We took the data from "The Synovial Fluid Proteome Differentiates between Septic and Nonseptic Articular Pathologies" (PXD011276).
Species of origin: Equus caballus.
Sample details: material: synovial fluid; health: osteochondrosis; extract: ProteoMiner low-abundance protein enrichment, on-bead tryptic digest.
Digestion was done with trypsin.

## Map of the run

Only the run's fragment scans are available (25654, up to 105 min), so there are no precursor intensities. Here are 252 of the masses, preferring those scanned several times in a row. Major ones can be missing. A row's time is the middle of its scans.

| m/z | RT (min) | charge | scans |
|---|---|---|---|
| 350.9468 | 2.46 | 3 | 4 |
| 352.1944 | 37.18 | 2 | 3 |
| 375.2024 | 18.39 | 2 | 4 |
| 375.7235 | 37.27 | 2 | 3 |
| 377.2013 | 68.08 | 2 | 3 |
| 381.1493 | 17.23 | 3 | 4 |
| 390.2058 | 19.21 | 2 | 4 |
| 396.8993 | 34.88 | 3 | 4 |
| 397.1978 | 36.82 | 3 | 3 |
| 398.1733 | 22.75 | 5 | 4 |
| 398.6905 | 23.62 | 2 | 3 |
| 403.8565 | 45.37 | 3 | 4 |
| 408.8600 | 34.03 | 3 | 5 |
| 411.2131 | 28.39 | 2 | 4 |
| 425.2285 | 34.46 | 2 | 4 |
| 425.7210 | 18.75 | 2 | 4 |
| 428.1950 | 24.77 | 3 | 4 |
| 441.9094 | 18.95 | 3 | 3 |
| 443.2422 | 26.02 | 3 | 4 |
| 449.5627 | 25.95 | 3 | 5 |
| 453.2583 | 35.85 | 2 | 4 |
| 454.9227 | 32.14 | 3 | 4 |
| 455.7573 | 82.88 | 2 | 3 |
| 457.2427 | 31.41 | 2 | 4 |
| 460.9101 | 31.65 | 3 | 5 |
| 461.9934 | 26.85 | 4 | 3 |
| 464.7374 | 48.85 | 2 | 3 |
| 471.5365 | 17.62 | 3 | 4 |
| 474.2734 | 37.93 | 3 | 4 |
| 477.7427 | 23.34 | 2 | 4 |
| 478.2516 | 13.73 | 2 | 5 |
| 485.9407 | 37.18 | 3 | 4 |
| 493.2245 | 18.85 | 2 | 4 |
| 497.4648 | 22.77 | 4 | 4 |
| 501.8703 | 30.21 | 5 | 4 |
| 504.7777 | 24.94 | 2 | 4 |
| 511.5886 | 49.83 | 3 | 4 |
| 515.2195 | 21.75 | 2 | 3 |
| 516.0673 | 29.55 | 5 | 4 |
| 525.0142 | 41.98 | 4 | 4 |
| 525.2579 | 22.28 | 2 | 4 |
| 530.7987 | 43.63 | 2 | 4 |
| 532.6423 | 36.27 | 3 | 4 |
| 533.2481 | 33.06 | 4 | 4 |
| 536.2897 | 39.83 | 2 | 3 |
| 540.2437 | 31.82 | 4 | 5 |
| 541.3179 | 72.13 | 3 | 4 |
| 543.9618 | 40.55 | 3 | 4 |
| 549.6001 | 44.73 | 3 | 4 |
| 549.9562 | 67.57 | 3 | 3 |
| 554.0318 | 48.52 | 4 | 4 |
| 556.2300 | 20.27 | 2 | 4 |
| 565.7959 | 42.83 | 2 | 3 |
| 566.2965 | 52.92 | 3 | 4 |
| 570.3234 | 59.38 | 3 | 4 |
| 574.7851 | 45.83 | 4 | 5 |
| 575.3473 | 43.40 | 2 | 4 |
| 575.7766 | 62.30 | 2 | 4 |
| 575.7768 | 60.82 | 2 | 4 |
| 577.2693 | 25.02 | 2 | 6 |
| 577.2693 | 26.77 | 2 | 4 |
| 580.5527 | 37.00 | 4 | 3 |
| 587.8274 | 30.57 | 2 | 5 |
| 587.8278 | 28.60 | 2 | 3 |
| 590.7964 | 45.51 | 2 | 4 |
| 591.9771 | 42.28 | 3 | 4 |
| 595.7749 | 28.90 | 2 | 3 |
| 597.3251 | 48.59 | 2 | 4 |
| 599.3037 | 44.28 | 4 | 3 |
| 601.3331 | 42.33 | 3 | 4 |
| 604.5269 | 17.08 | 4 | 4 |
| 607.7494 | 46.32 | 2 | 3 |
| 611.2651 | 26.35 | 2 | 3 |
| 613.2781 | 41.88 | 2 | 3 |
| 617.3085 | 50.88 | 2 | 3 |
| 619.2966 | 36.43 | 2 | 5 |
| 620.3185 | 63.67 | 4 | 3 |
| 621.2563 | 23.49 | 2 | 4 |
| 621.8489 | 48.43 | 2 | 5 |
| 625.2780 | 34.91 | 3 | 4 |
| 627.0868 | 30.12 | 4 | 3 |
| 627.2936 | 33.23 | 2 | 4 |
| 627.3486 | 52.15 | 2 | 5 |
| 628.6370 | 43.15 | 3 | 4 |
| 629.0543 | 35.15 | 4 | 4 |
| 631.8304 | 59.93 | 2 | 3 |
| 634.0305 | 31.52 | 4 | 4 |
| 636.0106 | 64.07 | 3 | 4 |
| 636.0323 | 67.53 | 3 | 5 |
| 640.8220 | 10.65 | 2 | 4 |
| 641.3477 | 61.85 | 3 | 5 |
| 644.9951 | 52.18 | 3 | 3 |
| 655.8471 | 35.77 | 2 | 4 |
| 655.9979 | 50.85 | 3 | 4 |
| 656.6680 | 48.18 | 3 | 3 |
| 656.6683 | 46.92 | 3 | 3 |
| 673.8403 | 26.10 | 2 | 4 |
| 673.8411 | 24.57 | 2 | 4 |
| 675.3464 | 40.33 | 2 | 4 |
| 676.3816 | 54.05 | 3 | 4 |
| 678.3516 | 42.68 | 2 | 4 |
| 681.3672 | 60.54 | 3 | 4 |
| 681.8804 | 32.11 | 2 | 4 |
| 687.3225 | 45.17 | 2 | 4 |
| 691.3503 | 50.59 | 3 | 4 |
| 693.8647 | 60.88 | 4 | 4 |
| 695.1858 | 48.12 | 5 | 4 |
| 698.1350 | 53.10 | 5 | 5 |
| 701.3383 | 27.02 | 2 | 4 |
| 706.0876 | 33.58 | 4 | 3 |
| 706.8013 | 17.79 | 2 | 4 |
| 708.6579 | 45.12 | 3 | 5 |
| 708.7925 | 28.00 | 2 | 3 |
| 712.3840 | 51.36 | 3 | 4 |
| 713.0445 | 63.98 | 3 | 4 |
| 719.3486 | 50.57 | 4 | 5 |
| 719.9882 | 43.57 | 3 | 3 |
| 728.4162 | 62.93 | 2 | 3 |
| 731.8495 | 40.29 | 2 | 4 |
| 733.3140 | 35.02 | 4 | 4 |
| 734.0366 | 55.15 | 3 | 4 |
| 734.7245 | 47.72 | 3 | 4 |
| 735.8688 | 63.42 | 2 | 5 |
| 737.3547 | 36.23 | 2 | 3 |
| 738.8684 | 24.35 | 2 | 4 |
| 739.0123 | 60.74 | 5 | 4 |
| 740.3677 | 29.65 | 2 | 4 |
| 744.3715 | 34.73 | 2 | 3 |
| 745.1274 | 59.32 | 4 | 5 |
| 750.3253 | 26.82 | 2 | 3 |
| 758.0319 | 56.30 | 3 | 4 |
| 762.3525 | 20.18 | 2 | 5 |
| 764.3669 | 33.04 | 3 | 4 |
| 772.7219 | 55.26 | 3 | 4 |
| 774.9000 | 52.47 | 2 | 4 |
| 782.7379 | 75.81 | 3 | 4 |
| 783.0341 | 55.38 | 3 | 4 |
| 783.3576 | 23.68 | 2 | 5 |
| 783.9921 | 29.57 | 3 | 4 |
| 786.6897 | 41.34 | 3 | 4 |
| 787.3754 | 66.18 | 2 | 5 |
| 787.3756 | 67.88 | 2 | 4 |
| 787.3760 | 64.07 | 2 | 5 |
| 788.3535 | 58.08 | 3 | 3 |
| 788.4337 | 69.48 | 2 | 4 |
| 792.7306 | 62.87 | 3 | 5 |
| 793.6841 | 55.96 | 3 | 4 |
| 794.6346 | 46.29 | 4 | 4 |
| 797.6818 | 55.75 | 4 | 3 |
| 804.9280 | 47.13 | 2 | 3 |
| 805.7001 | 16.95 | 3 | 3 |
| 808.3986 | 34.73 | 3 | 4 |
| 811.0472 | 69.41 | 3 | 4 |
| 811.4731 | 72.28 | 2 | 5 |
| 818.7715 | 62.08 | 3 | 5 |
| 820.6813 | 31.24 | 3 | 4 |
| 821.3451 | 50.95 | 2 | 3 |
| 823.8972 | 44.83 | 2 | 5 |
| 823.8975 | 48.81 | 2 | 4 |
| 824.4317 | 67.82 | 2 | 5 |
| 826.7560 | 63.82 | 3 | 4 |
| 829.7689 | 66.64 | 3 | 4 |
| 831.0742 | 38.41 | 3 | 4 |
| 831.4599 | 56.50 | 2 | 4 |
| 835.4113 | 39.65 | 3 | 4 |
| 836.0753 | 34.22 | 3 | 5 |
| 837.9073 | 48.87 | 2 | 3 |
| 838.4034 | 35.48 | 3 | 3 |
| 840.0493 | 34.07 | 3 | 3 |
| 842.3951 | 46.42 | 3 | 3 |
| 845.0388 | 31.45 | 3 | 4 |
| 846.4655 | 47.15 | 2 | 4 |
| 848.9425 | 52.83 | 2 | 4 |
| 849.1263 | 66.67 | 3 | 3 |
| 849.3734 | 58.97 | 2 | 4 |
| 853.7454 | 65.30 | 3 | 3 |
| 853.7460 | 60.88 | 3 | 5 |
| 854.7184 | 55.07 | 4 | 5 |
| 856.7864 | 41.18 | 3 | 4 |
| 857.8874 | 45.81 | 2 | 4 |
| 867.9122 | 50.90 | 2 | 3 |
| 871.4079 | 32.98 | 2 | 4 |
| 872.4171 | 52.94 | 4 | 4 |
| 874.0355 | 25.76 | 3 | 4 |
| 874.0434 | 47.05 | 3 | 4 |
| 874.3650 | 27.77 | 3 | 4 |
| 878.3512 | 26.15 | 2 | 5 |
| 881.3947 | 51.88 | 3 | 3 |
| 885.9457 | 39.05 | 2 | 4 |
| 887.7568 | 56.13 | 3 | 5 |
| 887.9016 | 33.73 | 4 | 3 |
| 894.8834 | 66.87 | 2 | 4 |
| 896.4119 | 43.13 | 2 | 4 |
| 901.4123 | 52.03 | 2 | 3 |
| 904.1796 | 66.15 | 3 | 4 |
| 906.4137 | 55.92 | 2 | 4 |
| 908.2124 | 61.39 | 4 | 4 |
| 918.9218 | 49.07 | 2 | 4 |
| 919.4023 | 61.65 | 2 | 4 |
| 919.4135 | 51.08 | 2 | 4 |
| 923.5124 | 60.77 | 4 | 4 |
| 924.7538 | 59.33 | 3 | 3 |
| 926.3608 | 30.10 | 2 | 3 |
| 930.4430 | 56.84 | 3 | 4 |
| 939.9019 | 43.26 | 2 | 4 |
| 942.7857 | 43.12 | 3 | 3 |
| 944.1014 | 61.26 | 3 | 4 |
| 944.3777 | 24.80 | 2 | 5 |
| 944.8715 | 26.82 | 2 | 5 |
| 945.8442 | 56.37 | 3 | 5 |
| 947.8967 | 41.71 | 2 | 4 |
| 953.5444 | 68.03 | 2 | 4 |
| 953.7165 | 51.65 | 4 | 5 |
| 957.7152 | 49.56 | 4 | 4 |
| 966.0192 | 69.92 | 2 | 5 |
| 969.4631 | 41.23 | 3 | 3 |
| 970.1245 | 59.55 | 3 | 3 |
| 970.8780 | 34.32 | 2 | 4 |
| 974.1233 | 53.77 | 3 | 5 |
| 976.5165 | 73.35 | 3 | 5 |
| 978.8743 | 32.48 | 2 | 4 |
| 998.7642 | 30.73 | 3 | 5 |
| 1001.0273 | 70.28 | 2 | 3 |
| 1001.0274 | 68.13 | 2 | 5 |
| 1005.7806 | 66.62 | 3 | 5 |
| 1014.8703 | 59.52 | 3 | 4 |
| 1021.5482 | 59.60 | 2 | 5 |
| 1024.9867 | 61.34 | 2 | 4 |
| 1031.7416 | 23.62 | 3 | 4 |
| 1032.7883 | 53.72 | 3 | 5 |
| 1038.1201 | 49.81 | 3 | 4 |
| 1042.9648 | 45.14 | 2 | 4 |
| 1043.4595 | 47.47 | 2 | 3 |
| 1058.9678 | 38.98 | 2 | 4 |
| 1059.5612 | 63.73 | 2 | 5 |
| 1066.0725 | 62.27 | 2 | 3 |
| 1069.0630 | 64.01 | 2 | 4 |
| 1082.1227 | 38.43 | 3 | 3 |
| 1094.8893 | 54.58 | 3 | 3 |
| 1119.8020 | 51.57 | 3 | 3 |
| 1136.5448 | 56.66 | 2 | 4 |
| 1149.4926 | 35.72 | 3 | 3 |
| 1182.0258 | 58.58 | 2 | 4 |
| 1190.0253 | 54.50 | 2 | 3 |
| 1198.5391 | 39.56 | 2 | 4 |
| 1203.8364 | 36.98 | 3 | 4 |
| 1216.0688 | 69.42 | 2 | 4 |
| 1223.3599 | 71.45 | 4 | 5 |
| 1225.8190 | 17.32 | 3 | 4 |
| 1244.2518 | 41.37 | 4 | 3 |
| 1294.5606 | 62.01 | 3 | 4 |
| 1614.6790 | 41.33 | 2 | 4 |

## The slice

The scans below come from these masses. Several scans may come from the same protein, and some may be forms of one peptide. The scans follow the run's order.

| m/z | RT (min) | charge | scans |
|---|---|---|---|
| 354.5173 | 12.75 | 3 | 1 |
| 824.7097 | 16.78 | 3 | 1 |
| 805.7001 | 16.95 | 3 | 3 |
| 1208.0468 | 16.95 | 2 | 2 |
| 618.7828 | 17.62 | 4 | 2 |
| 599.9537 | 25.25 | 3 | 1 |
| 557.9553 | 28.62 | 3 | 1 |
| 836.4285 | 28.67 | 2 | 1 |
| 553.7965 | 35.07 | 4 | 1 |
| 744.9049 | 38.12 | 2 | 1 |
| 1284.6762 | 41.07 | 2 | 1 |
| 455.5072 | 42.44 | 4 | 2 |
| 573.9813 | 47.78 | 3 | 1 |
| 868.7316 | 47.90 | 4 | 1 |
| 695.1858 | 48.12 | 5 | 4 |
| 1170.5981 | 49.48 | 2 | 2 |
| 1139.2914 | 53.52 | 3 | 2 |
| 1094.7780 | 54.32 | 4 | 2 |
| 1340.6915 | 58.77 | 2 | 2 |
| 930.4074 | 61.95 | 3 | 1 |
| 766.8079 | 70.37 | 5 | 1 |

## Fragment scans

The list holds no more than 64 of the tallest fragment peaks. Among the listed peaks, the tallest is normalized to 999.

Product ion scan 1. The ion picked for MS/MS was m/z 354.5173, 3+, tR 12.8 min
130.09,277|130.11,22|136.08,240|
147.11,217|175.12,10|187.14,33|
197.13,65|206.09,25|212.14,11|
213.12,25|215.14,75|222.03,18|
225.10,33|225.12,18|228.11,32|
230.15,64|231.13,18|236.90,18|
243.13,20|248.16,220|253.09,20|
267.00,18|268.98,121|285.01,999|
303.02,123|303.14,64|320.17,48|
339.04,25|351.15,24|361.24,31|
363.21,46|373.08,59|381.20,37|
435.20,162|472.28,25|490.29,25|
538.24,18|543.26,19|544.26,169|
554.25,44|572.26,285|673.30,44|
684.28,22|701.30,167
Sequence: YRDHEITK
Chance of being right: 99%
Next best: none in contention
Explained peaks:
ion	m/z
y1-NH3	130.09
imm(Y)	136.08
y1	147.11
IT-CO internal	187.14
IT-H2O internal	197.13
IT internal	215.14
DH-CO internal	225.10
EI-H2O internal	225.12
y2-H2O	230.15
y2-NH3	231.13
EI internal	243.13
y2	248.16
DH internal	253.09
b2-NH3	303.14
b2	320.17
b5²⁺	351.15
y3	361.24
b3	435.20
y4-H2O	472.28
y4	490.29
RDHE internal	538.24
a4	544.26
b4-H2O	554.25
b4	572.26
a5	673.30
b5-NH3	684.28
b5	701.30

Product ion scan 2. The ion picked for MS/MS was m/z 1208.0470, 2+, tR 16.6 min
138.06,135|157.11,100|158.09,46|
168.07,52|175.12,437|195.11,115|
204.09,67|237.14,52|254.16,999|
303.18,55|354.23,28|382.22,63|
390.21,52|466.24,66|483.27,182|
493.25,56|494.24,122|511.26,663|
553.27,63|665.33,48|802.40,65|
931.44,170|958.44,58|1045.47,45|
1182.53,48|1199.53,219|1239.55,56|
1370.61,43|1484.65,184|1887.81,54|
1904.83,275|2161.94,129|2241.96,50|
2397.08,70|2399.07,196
Sequence: RPGAEPGHEGSTGHSYNQYSQR
Chance of being right: 99%
Next best: none in contention
Explained peaks:
ion	m/z
y1-H2O	157.11
y1-NH3	158.09
y1	175.12
b2-NH3	237.14
b2	254.16
y2	303.18
a4	354.23
b4	382.22
y3	390.21
a5	483.27
b5-H2O	493.25
b5-NH3	494.24
b5	511.26
y4	553.27
b7	665.33
b8	802.40
b9	931.44
y7	958.44
y8	1045.47
y9	1182.53
precursor-NH3²⁺	1199.53
y10	1239.55
b14	1370.61
y13	1484.65
y17-NH3	1887.81
y17	1904.83
y20	2161.94
y21-NH3	2241.96

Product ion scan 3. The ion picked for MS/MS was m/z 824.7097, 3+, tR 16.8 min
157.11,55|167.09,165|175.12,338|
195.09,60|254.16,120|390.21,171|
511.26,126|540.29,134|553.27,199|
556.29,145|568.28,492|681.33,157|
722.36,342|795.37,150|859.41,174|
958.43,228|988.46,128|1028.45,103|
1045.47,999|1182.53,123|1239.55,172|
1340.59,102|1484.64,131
Against scan 2, the neutral mass is about 57.03 Da heavier. Recurring here: scan 2's y1, y3, y4, y7, y9 and y10. Moved by the same mass: that scan's b5 to 568.28, b7 to 722.36, b8 to 859.41, b9 to 988.46.
Sequence: (+57.02)-RPGAEPGHEGSTGHSYNQYSQR
Chance of being right: 70%
Next best: none in contention
Explained peaks:
ion	m/z
y1-H2O	157.11
GH-CO internal	167.09
y1	175.12
GH internal	195.09
y3	390.21
a5	540.29
y4	553.27
b5	568.28
y5	681.33
b7	722.36
y6	795.37
b8	859.41
y7	958.43
b9	988.46
b10-NH3	1028.45
b10	1045.47
y9	1182.53
y10	1239.55
y11	1340.59

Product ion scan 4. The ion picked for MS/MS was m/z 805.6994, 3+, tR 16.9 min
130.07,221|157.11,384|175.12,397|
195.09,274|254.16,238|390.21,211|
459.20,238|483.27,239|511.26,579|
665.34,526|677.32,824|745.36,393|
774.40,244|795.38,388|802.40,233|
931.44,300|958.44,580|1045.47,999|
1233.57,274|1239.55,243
Same neutral mass as scan 2, at another charge and at about the same time. The peaks in common include that scan's b7, b8, b9, y1, y3, y7, y8 and y10.
Sequence: RPGAEPGHEGSTGHSYNQYSQR
Chance of being right: 99%
Next best: none in contention
Explained peaks:
ion	m/z
y1-H2O	157.11
y1	175.12
GH internal	195.09
b2	254.16
y3	390.21
a5	483.27
b5	511.26
b7	665.34
a8	774.40
y6	795.38
b8	802.40
b9	931.44
y7	958.44
y8	1045.47
b13	1233.57
y10	1239.55

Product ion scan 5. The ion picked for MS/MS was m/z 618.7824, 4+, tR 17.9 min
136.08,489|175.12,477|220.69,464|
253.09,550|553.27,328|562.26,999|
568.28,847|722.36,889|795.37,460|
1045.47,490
Sequence: (+57.02)-RPGAEPGHEGSTGHSYNQYSQR
Chance of being right: 35%
Next best: none in contention
Explained peaks:
ion	m/z
imm(Y)	136.08
y1	175.12
y4	553.27
b5	568.28
b7	722.36
y6	795.37

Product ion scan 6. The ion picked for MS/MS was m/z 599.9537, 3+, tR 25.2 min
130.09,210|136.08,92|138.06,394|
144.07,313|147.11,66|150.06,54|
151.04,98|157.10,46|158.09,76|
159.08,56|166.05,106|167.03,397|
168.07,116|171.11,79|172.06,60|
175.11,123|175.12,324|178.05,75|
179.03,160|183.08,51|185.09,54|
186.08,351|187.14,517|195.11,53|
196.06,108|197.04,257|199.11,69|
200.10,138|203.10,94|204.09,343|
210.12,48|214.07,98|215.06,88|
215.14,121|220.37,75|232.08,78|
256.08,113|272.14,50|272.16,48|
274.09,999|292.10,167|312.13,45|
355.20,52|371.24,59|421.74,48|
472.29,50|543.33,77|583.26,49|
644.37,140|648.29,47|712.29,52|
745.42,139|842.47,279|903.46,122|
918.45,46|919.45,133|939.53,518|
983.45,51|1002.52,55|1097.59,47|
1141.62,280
Sequence: TTPPTTATPVR and O-linked sugar of composition HexNAc1Hex1NeuAc1 (+656.228 Da), position not fixed by the fragments
Chance of being right: 90%
Next best: none in contention
Explained peaks:
ion	m/z
ox HexNAc fragment	138.06
ox HexNAc fragment	144.07
y1-NH3	158.09
ox HexNAc-2H2O	168.07
TP-CO internal	171.11
a2	175.11
y1	175.12
b2-H2O	185.09
ox HexNAc-H2O	186.08
PP internal	195.11
TP internal	199.11
b2	203.10
ox HexNAc	204.09
a3	272.16
ox NeuAc-H2O	274.09
ox NeuAc	292.10
y3	371.24
y8²⁺	421.74
y4	472.29
y5	543.33
y6	644.37
y7	745.42
y8	842.47
y9	939.53
Y0	1141.62

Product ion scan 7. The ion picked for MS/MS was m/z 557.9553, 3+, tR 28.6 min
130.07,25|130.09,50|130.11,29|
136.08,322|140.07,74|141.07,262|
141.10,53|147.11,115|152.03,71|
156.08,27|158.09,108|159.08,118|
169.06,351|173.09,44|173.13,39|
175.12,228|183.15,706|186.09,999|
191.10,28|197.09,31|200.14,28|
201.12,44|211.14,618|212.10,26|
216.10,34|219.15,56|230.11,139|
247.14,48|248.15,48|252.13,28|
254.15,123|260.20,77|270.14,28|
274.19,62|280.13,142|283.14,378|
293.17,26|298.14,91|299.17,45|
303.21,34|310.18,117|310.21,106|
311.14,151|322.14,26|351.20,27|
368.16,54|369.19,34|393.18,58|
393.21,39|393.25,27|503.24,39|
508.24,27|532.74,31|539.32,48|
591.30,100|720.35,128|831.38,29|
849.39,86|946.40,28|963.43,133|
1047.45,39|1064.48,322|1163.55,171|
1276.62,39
Sequence: ANLPLVTNEEC(+57.02)QKR
Chance of being right: 99%
Next best: none in contention
Explained peaks:
ion	m/z
a2	158.09
b2-NH3	169.06
y1	175.12
b2	186.09
b3	299.17
y2	303.21
PLV internal	310.21
y8²⁺	532.74
y4	591.30
y5	720.35
y6-H2O	831.38
y6	849.39
y7-NH3	946.40
y7	963.43
y8-NH3	1047.45
y8	1064.48
y9	1163.55
y10	1276.62

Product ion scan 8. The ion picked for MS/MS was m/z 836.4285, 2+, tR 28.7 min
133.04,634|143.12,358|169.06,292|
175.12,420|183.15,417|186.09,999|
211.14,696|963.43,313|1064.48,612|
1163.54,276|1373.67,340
The same neutral mass as scan 7, in a different charge state and at about the same time. Shared peaks include scan 7's b2, y1, y7, y8 and y9.
Sequence: ANLPLVTNEEC(+57.02)QKR
Chance of being right: 90%
Next best: none in contention
Explained peaks:
ion	m/z
imm(C(cam))	133.04
b2-NH3	169.06
y1	175.12
LP-CO internal	183.15
b2	186.09
LP internal	211.14
y7	963.43
y8	1064.48
y9	1163.54
y11	1373.67

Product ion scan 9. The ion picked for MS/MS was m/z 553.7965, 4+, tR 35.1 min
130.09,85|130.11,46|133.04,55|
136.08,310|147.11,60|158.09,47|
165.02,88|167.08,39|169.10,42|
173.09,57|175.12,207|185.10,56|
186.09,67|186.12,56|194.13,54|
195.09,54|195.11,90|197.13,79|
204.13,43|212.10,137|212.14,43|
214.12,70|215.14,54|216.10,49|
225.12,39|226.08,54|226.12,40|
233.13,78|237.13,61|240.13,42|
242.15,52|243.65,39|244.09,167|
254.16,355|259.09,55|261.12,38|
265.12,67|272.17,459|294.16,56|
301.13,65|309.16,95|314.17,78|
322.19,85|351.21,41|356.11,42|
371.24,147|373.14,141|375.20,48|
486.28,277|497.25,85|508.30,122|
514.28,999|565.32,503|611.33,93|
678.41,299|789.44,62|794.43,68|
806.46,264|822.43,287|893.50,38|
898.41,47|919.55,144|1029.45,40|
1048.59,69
Sequence: PRPYPPNVNEEIQIGHVPR
Chance of being right: 99%
Next best: none in contention
Explained peaks:
ion	m/z
imm(Y)	136.08
y1-NH3	158.09
y1	175.12
y3²⁺	186.12
GH internal	195.09
PP internal	195.11
VP internal	197.13
PN internal	212.10
NV internal	214.12
NE-CO internal	216.10
NE-H2O internal	226.08
PY-CO internal	233.13
b2-NH3	237.13
IQ internal	242.15
NE internal	244.09
b2	254.16
EE internal	259.09
PY internal	261.12
y2	272.17
GHV internal	294.16
PPN internal	309.16
b3	351.21
y3	371.24
NEE internal	373.14
a4	486.28
b4-NH3	497.25
y4	508.30
b4	514.28
y5	565.32
b5	611.33
y6	678.41
y7-NH3	789.44
a7	794.43
y7	806.46
b7	822.43
y8	919.55
y9	1048.59

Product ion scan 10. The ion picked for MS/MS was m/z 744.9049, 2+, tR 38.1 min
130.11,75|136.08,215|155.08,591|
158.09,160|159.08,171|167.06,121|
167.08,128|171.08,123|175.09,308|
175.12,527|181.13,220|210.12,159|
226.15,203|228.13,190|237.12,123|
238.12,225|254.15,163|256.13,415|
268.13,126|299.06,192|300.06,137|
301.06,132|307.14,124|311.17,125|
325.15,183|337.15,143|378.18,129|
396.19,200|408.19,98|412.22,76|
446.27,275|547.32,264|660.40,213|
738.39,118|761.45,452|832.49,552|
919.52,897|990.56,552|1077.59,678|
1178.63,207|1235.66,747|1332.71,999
Sequence: (+57.02)-VPGTSASATLTGLTR
Chance of being right: 85%
Next best: none in contention
Explained peaks:
ion	m/z
PG internal	155.08
y1-NH3	158.09
GT internal	159.08
y1	175.12
a2	226.15
PGT-H2O internal	238.12
b2	254.15
PGT internal	256.13
b3	311.17
b4	412.22
y4	446.27
y5	547.32
y6	660.40
y7	761.45
y8	832.49
y9	919.52
y10	990.56
y11	1077.59
y12	1178.63
y13	1235.66
y14	1332.71

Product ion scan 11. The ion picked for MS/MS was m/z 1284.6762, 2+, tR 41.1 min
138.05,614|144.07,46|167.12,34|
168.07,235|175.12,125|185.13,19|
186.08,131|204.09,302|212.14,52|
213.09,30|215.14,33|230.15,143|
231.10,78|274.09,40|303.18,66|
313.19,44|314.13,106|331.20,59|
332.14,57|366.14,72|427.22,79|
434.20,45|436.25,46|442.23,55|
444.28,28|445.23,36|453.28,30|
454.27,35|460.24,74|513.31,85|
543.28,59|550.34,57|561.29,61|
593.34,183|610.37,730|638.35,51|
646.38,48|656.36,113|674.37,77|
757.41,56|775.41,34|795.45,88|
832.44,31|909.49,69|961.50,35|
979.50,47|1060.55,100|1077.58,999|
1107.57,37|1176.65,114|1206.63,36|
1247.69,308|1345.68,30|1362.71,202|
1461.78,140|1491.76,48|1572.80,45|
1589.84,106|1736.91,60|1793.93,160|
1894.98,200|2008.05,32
Sequence: TKTETITGFQVDAVPANGQPPIQR
Chance of being right: 99%
Next best: none in contention
Explained peaks:
ion	m/z
y1	175.12
b2-H2O	212.14
TE-H2O internal	213.09
TI internal	215.14
b2	230.15
TE internal	231.10
y2	303.18
b3-H2O	313.19
TET-H2O internal	314.13
b3	331.20
TET internal	332.14
TGFQ internal	434.20
QPPI internal	436.25
b4-H2O	442.23
TETI internal	445.23
b4	460.24
y4	513.31
b5-H2O	543.28
b5	561.29
y5-NH3	593.34
y5	610.37
a6	646.38
b6-H2O	656.36
b6	674.37
b7-H2O	757.41
b7	775.41
y7	795.45
b8	832.44
y8	909.49
b9-H2O	961.50
b9	979.50
y10-NH3	1060.55
y10	1077.58
b10	1107.57
y11	1176.65
b11	1206.63
y12	1247.69
y13-NH3	1345.68
y13	1362.71
y14	1461.78
b14	1491.76
y15-NH3	1572.80
y15	1589.84
y16	1736.91
y17	1793.93
y18	1894.98
y19	2008.05

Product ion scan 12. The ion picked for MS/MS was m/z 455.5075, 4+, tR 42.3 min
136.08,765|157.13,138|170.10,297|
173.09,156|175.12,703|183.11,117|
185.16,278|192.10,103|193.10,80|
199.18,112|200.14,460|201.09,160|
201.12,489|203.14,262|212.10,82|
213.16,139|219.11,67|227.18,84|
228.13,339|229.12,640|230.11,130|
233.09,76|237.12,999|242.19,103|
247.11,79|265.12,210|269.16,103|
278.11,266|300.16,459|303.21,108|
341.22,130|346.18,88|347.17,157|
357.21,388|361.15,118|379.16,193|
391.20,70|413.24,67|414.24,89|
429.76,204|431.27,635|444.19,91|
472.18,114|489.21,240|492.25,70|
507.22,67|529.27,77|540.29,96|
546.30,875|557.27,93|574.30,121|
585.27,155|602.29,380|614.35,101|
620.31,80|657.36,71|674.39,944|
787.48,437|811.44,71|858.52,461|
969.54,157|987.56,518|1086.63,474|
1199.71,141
Sequence: GATYNIIVEALKDQKR
Chance of being right: 99%
Next best: none in contention
Explained peaks:
ion	m/z
imm(Y)	136.08
AT internal	173.09
y1	175.12
IV-CO internal	185.16
II-CO internal	199.18
NI-CO internal	200.14
EA internal	201.09
VE-CO internal	201.12
b3-H2O	212.10
IV internal	213.16
II internal	227.18
NI internal	228.13
VE internal	229.12
b3	230.11
TY-CO internal	237.12
LK internal	242.19
TY-H2O internal	247.11
TY internal	265.12
YN internal	278.11
VEA internal	300.16
y2	303.21
NII internal	341.22
LKD internal	357.21
TYN-H2O internal	361.15
TYN internal	379.16
YNI internal	391.20
IVEA internal	413.24
y3-NH3	414.24
y7²⁺	429.76
y3	431.27
b5-H2O	489.21
TYNI internal	492.25
b5	507.22
y4-NH3	529.27
y4	546.30
b6-H2O	602.29
b6	620.31
y5-NH3	657.36
y5	674.39
y6	787.48
y7	858.52
y8-H2O	969.54
y8	987.56
y9	1086.63
y10	1199.71

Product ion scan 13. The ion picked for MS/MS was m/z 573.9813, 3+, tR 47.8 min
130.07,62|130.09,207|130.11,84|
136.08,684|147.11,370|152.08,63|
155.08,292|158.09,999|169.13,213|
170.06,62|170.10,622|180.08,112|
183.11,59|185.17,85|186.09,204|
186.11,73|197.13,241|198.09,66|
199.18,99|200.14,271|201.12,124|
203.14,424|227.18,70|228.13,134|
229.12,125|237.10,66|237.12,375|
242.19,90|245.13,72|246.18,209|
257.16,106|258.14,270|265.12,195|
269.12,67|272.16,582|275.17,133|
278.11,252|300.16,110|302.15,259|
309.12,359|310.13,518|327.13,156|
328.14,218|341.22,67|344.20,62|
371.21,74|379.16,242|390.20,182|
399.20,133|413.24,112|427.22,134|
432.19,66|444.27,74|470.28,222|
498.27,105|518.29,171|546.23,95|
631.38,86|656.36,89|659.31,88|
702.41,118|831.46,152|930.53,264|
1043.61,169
Sequence: (+57.02)-GATYNIIVEALKDQK
Chance of being right: 70%
Next best: none in contention
Explained peaks:
ion	m/z
y1-NH3	130.09
imm(Y)	136.08
y1	147.11
a2	158.09
b2	186.09
y2-H2O	257.16
y2-NH3	258.14
b3-H2O	269.12
y2	275.17
VEA internal	300.16
NII internal	341.22
TYN internal	379.16
y3	390.20
IVEA internal	413.24
b4-H2O	432.19
y4	518.29
b5-H2O	546.23
y5	631.38
b6-H2O	659.31
y6	702.41
y7	831.46
y8	930.53
y9	1043.61

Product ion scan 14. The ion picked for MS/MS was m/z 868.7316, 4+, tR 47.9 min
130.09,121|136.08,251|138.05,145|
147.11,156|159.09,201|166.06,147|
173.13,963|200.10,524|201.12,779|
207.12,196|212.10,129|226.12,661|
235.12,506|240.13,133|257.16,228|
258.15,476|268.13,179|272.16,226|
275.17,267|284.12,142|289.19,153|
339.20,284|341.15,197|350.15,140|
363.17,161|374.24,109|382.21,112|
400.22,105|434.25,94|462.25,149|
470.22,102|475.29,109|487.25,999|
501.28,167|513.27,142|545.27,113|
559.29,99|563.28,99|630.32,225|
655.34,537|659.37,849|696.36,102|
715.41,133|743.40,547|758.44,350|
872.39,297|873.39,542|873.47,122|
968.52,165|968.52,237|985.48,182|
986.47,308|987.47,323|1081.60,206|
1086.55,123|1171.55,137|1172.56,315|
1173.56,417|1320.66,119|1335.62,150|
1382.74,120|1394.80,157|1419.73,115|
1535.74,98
Sequence: RKTDELPQLVTLPHPNLHGPEILDVPSTVQK
Chance of being right: 90%
Next best: none in contention
Explained peaks:
ion	m/z
y1-NH3	130.09
y1	147.11
y2-H2O	257.16
y2-NH3	258.15
y2	275.17
GPE internal	284.12
LPQ internal	339.20
y3	374.24
HPNL internal	462.25
y4	475.29
b4	501.28
PSTVQ internal	513.27
PHPNL internal	559.29
b5	630.32
y6	659.37
PHPNLH internal	696.36
a6	715.41
b6	743.40
y7	758.44
y8	873.47
b8	968.52
b9	1081.60
y13	1382.74
b12	1394.80

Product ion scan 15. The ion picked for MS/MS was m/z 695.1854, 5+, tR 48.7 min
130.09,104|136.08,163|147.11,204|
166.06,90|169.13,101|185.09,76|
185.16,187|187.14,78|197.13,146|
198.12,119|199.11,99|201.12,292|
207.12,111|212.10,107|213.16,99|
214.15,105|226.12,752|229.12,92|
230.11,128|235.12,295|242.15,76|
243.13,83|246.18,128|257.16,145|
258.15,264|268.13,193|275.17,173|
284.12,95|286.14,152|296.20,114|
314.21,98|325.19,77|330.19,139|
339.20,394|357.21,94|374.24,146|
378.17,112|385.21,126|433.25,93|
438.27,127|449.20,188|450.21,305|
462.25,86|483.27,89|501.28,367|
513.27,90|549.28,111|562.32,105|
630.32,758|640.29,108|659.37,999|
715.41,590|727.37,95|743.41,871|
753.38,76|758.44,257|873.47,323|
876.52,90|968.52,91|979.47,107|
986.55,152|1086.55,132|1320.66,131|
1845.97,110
Same neutral mass as scan 14, at another charge. Recurring here: scan 14's b6, b8, y1, y2, y3, y6, y7 and y8.
Sequence: RKTDELPQLVTLPHPNLHGPEILDVPSTVQK
Chance of being right: 90%
Next best: none in contention
Explained peaks:
ion	m/z
y1-NH3	130.09
y1	147.11
VP-CO internal	169.13
PS internal	185.09
LV-CO internal	185.16
VP internal	197.13
PQ-CO internal	198.12
VT internal	201.12
PH-CO internal	207.12
PN internal	212.10
LV internal	213.16
QL-CO internal	214.15
PQ internal	226.12
LD internal	229.12
PH internal	235.12
QL internal	242.15
EL internal	243.13
y2-H2O	257.16
y2-NH3	258.15
PST-H2O internal	268.13
y2	275.17
GPE internal	284.12
PST internal	286.14
LVT-H2O internal	296.20
LVT internal	314.21
PNL internal	325.19
y6²⁺	330.19
LPQ internal	339.20
y3-NH3	357.21
y3	374.24
VPST internal	385.21
PQLV internal	438.27
HPNL internal	462.25
b4-H2O	483.27
b4	501.28
PSTVQ internal	513.27
y5	562.32
b5	630.32
y6	659.37
a6	715.41
b6	743.41
y7	758.44
y8	873.47
b8	968.52
y9	986.55

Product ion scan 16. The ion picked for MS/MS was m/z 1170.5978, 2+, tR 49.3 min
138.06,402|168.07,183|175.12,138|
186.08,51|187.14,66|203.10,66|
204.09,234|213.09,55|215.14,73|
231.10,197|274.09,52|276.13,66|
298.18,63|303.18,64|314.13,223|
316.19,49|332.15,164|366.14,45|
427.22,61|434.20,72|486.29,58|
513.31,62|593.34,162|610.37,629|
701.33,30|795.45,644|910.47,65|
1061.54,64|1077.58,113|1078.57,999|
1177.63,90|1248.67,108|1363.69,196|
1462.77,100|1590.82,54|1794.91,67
Relative to scan 11, this peptide measures about 228.16 Da lighter. The peaks in common include that scan's y1, y2, y4, y5 and y7.
Sequence: TETITGFQVDAVPAN(+0.98)GQPPIQR
Chance of being right: 99%
Next best: none in contention
Explained peaks:
ion	m/z
y1	175.12
TI-CO internal	187.14
a2	203.10
b2-H2O	213.09
TI internal	215.14
b2	231.10
FQ internal	276.13
TIT-H2O internal	298.18
y2	303.18
b3-H2O	314.13
TIT internal	316.19
b3	332.15
b4-H2O	427.22
TGFQ internal	434.20
y4	513.31
y5-NH3	593.34
y5	610.37
y7	795.45
y8	910.47
y10-NH3	1061.54
y10	1078.57
y11	1177.63
y12	1248.67
y13	1363.69
y14	1462.77
y15	1590.82
y17	1794.91

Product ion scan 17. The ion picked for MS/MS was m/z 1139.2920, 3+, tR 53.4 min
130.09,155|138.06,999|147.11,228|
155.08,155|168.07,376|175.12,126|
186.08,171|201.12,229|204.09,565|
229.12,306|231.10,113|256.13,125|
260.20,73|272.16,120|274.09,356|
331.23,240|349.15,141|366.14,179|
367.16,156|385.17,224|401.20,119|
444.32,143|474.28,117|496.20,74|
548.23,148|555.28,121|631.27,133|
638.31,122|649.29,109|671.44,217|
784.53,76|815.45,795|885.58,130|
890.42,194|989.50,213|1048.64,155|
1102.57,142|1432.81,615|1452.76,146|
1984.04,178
Sequence: EVVPRPHPGVTEATITGLEPGTEYTIQVIAIK
Chance of being right: 90%
Next best: none in contention
Explained peaks:
ion	m/z
y1-NH3	130.09
y1	147.11
PG internal	155.08
a2	201.12
b2	229.12
TE internal	231.10
PGT internal	256.13
y2	260.20
ITG internal	272.16
y3	331.23
EPGT internal	385.17
VTEA internal	401.20
y4	444.32
PGTEY internal	548.23
PGVTEA internal	555.28
y6	671.44
y7	784.53
b7	815.45
y8	885.58
y9	1048.64
y13	1432.81
b14-H2O	1452.76
b19	1984.04

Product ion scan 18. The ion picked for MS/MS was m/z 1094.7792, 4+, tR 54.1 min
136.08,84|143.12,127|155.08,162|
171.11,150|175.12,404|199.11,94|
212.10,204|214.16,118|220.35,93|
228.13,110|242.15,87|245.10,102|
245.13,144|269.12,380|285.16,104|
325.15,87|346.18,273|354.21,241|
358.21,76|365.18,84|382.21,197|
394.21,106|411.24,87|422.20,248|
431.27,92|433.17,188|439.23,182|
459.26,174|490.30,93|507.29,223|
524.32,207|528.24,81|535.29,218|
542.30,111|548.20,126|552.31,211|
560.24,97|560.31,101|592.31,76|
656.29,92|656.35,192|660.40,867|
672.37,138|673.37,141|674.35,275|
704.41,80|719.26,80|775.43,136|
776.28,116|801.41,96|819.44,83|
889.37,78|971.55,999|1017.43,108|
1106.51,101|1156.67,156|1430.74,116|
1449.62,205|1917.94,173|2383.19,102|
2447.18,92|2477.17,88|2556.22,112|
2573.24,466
Sequence: TPFITNPGYDNGNGIQLPGTSGQQPSVGQQMIFEEHGFRR isolated at M+1
Chance of being right: 50%
Next best: TPFITNPGYDNGN(+0.98)GIQLPGTSGQQPSVGQQMIFEEHGFRR [20%]; TPFITNPGYDN(+0.98)GNGIQLPGTSGQQPSVGQQMIFEEHGFRR [20%]
Explained peaks for the first candidate:
ion	m/z
imm(Y)	136.08
a2	171.11
y1	175.12
b2	199.11
NPG internal	269.12
NGI internal	285.16
b3	346.18
PFI internal	358.21
a4	431.27
PGYD internal	433.17
b4	459.26
PGTSGQ internal	528.24
b5-H2O	542.30
b5	560.31
y5	672.37
y5 M+1	673.37
b6	674.35
y6	801.41
b10	1106.51
y16	1917.94
y23-NH3	2556.22
y23	2573.24

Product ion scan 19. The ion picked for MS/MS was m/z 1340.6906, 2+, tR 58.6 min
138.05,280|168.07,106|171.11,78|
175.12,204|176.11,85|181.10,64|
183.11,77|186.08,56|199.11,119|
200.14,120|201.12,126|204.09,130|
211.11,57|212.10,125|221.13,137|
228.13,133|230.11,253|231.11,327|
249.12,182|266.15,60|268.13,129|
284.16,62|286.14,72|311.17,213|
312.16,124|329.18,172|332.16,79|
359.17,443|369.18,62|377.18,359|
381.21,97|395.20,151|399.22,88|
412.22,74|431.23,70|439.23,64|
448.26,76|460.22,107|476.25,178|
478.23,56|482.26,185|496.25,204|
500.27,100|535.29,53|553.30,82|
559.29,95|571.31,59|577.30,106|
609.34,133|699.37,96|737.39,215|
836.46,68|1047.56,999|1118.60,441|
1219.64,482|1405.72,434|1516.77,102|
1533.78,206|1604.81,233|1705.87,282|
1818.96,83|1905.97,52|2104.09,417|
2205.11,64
Sequence: FTQVTPTSLTAQWTAPNVQLTGYR
Chance of being right: 99%
Next best: none in contention
Explained peaks:
ion	m/z
TP-CO internal	171.11
y1	175.12
TP-H2O internal	181.10
VT-H2O internal	183.11
TP internal	199.11
QV-CO internal	200.14
VT internal	201.12
PN internal	212.10
a2	221.13
QV internal	228.13
TQ internal	230.11
b2-H2O	231.11
b2	249.12
PTS-H2O internal	268.13
PTS internal	286.14
PNV internal	311.17
TQV internal	329.18
b3-H2O	359.17
b3	377.18
y3	395.20
VTPT internal	399.22
PNVQ internal	439.23
a4	448.26
b4	476.25
y4	496.25
PTSLT internal	500.27
b5-H2O	559.29
PTSLTA internal	571.31
b5	577.30
y5	609.34
y6	737.39
y7	836.46
y9	1047.56
y10	1118.60
y11	1219.64
y12	1405.72
y13-NH3	1516.77
y13	1533.78
y14	1604.81
y15	1705.87
y16	1818.96
y17	1905.97
y19	2104.09

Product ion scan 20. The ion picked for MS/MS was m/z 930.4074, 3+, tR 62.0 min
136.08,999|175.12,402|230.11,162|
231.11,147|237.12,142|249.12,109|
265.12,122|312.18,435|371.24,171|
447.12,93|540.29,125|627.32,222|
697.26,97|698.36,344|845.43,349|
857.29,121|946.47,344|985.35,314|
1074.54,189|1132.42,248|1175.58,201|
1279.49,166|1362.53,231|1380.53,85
Sequence: C(+39.99)TDSIHC(+57.02)QFFTYATQTFASVEHR
Chance of being right: 70%
Next best: none in contention
Explained peaks:
ion	m/z
imm(Y)	136.08
y1	175.12
TQ internal	230.11
FT-H2O internal	231.11
TY-CO internal	237.12
FT internal	249.12
TY internal	265.12
y2	312.18
b4	447.12
y4	540.29
y5	627.32
b6	697.26
y6	698.36
y7	845.43
b7	857.29
y8	946.47
b8	985.35
y9	1074.54
b9	1132.42
y10	1175.58
b10	1279.49
b11-H2O	1362.53
b11	1380.53

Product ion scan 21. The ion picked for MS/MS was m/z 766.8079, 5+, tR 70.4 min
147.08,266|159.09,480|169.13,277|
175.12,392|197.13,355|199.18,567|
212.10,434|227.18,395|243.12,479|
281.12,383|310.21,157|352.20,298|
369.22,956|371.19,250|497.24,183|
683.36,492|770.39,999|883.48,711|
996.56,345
Sequence: SSPVIIDASTAIDAPSNLHFLATTPNSLLISWQPPR
Chance of being right: 60%
Next best: none in contention
Explained peaks:
ion	m/z
a2	147.08
imm(W)	159.09
PV-CO internal	169.13
y1	175.12
PV internal	197.13
II-CO internal	199.18
PN internal	212.10
II internal	227.18
PVI internal	310.21
y3-NH3	352.20
y3	369.22
b4	371.19
y5	683.36
y6	770.39
y7	883.48
y8	996.56

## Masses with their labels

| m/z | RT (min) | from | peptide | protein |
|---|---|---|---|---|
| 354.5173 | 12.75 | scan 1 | YRDHEITK | KLKB1 |
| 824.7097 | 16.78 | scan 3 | (+57.02)-RPGAEPGHEGSTGHSYNQYSQR (uncertain) | FN1, if the peptide is right |
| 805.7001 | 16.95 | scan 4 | RPGAEPGHEGSTGHSYNQYSQR | FN1 |
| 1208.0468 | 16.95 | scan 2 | RPGAEPGHEGSTGHSYNQYSQR | FN1 |
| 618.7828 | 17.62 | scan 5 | (+57.02)-RPGAEPGHEGSTGHSYNQYSQR (only a guess) | FN1, if the peptide is right |
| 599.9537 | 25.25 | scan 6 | TTPPTTATPVR with O-linked sugar of composition HexNAc1Hex1NeuAc1 (+656.228 Da) (unlocalised) | FN1 |
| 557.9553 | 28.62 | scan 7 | ANLPLVTNEEC(+57.02)QKR | KLKB1 |
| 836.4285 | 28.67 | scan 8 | ANLPLVTNEEC(+57.02)QKR | KLKB1 |
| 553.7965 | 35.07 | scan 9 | PRPYPPNVNEEIQIGHVPR | FN1 |
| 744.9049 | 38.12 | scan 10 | (+57.02)-VPGTSASATLTGLTR | FN1 |
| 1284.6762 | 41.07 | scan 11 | TKTETITGFQVDAVPANGQPPIQR | FN1 |
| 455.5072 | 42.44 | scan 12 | GATYNIIVEALKDQKR | FN1 |
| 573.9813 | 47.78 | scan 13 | (+57.02)-GATYNIIVEALKDQK (uncertain) | FN1, if the peptide is right |
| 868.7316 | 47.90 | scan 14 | RKTDELPQLVTLPHPNLHGPEILDVPSTVQK | FN1 |
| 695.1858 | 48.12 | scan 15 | RKTDELPQLVTLPHPNLHGPEILDVPSTVQK | FN1 |
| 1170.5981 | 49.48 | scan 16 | TETITGFQVDAVPAN(+0.98)GQPPIQR | FN1 |
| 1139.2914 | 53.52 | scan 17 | EVVPRPHPGVTEATITGLEPGTEYTIQVIAIK | FN1 |
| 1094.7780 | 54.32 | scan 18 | TPFITNPGYDNGNGIQLPGTSGQQPSVGQQMIFEEHGFRR isolated at M+1 (modification uncertain) | FN1 |
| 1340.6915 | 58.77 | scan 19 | FTQVTPTSLTAQWTAPNVQLTGYR | FN1 |
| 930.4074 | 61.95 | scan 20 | C(+39.99)TDSIHC(+57.02)QFFTYATQTFASVEHR (uncertain) | KLKB1, if the peptide is right |
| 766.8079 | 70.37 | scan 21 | SSPVIIDASTAIDAPSNLHFLATTPNSLLISWQPPR (uncertain) | FN1, if the peptide is right |

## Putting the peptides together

- Scans 1, 7 and 8: 2 peptides of Kallikrein B1 (KLKB1, A0A9L0S4R5). These scans cover residues 538-559 of its 637 residues. Scan 20 may belong here too.
- Scans 2, 4, 6, 9, 10, 11, 12, 14, 15, 16, 17, 18 and 19: 11 peptides of Fibronectin (FN1, Q28377). These scans cover residues 1821-1844, 1927-1950, 2037-2068, 2080-2161, 2164-2182, 2241-2271 and 2426-2447 of its 2477 residues. Scans 3, 5, 13 and 21 may belong here too.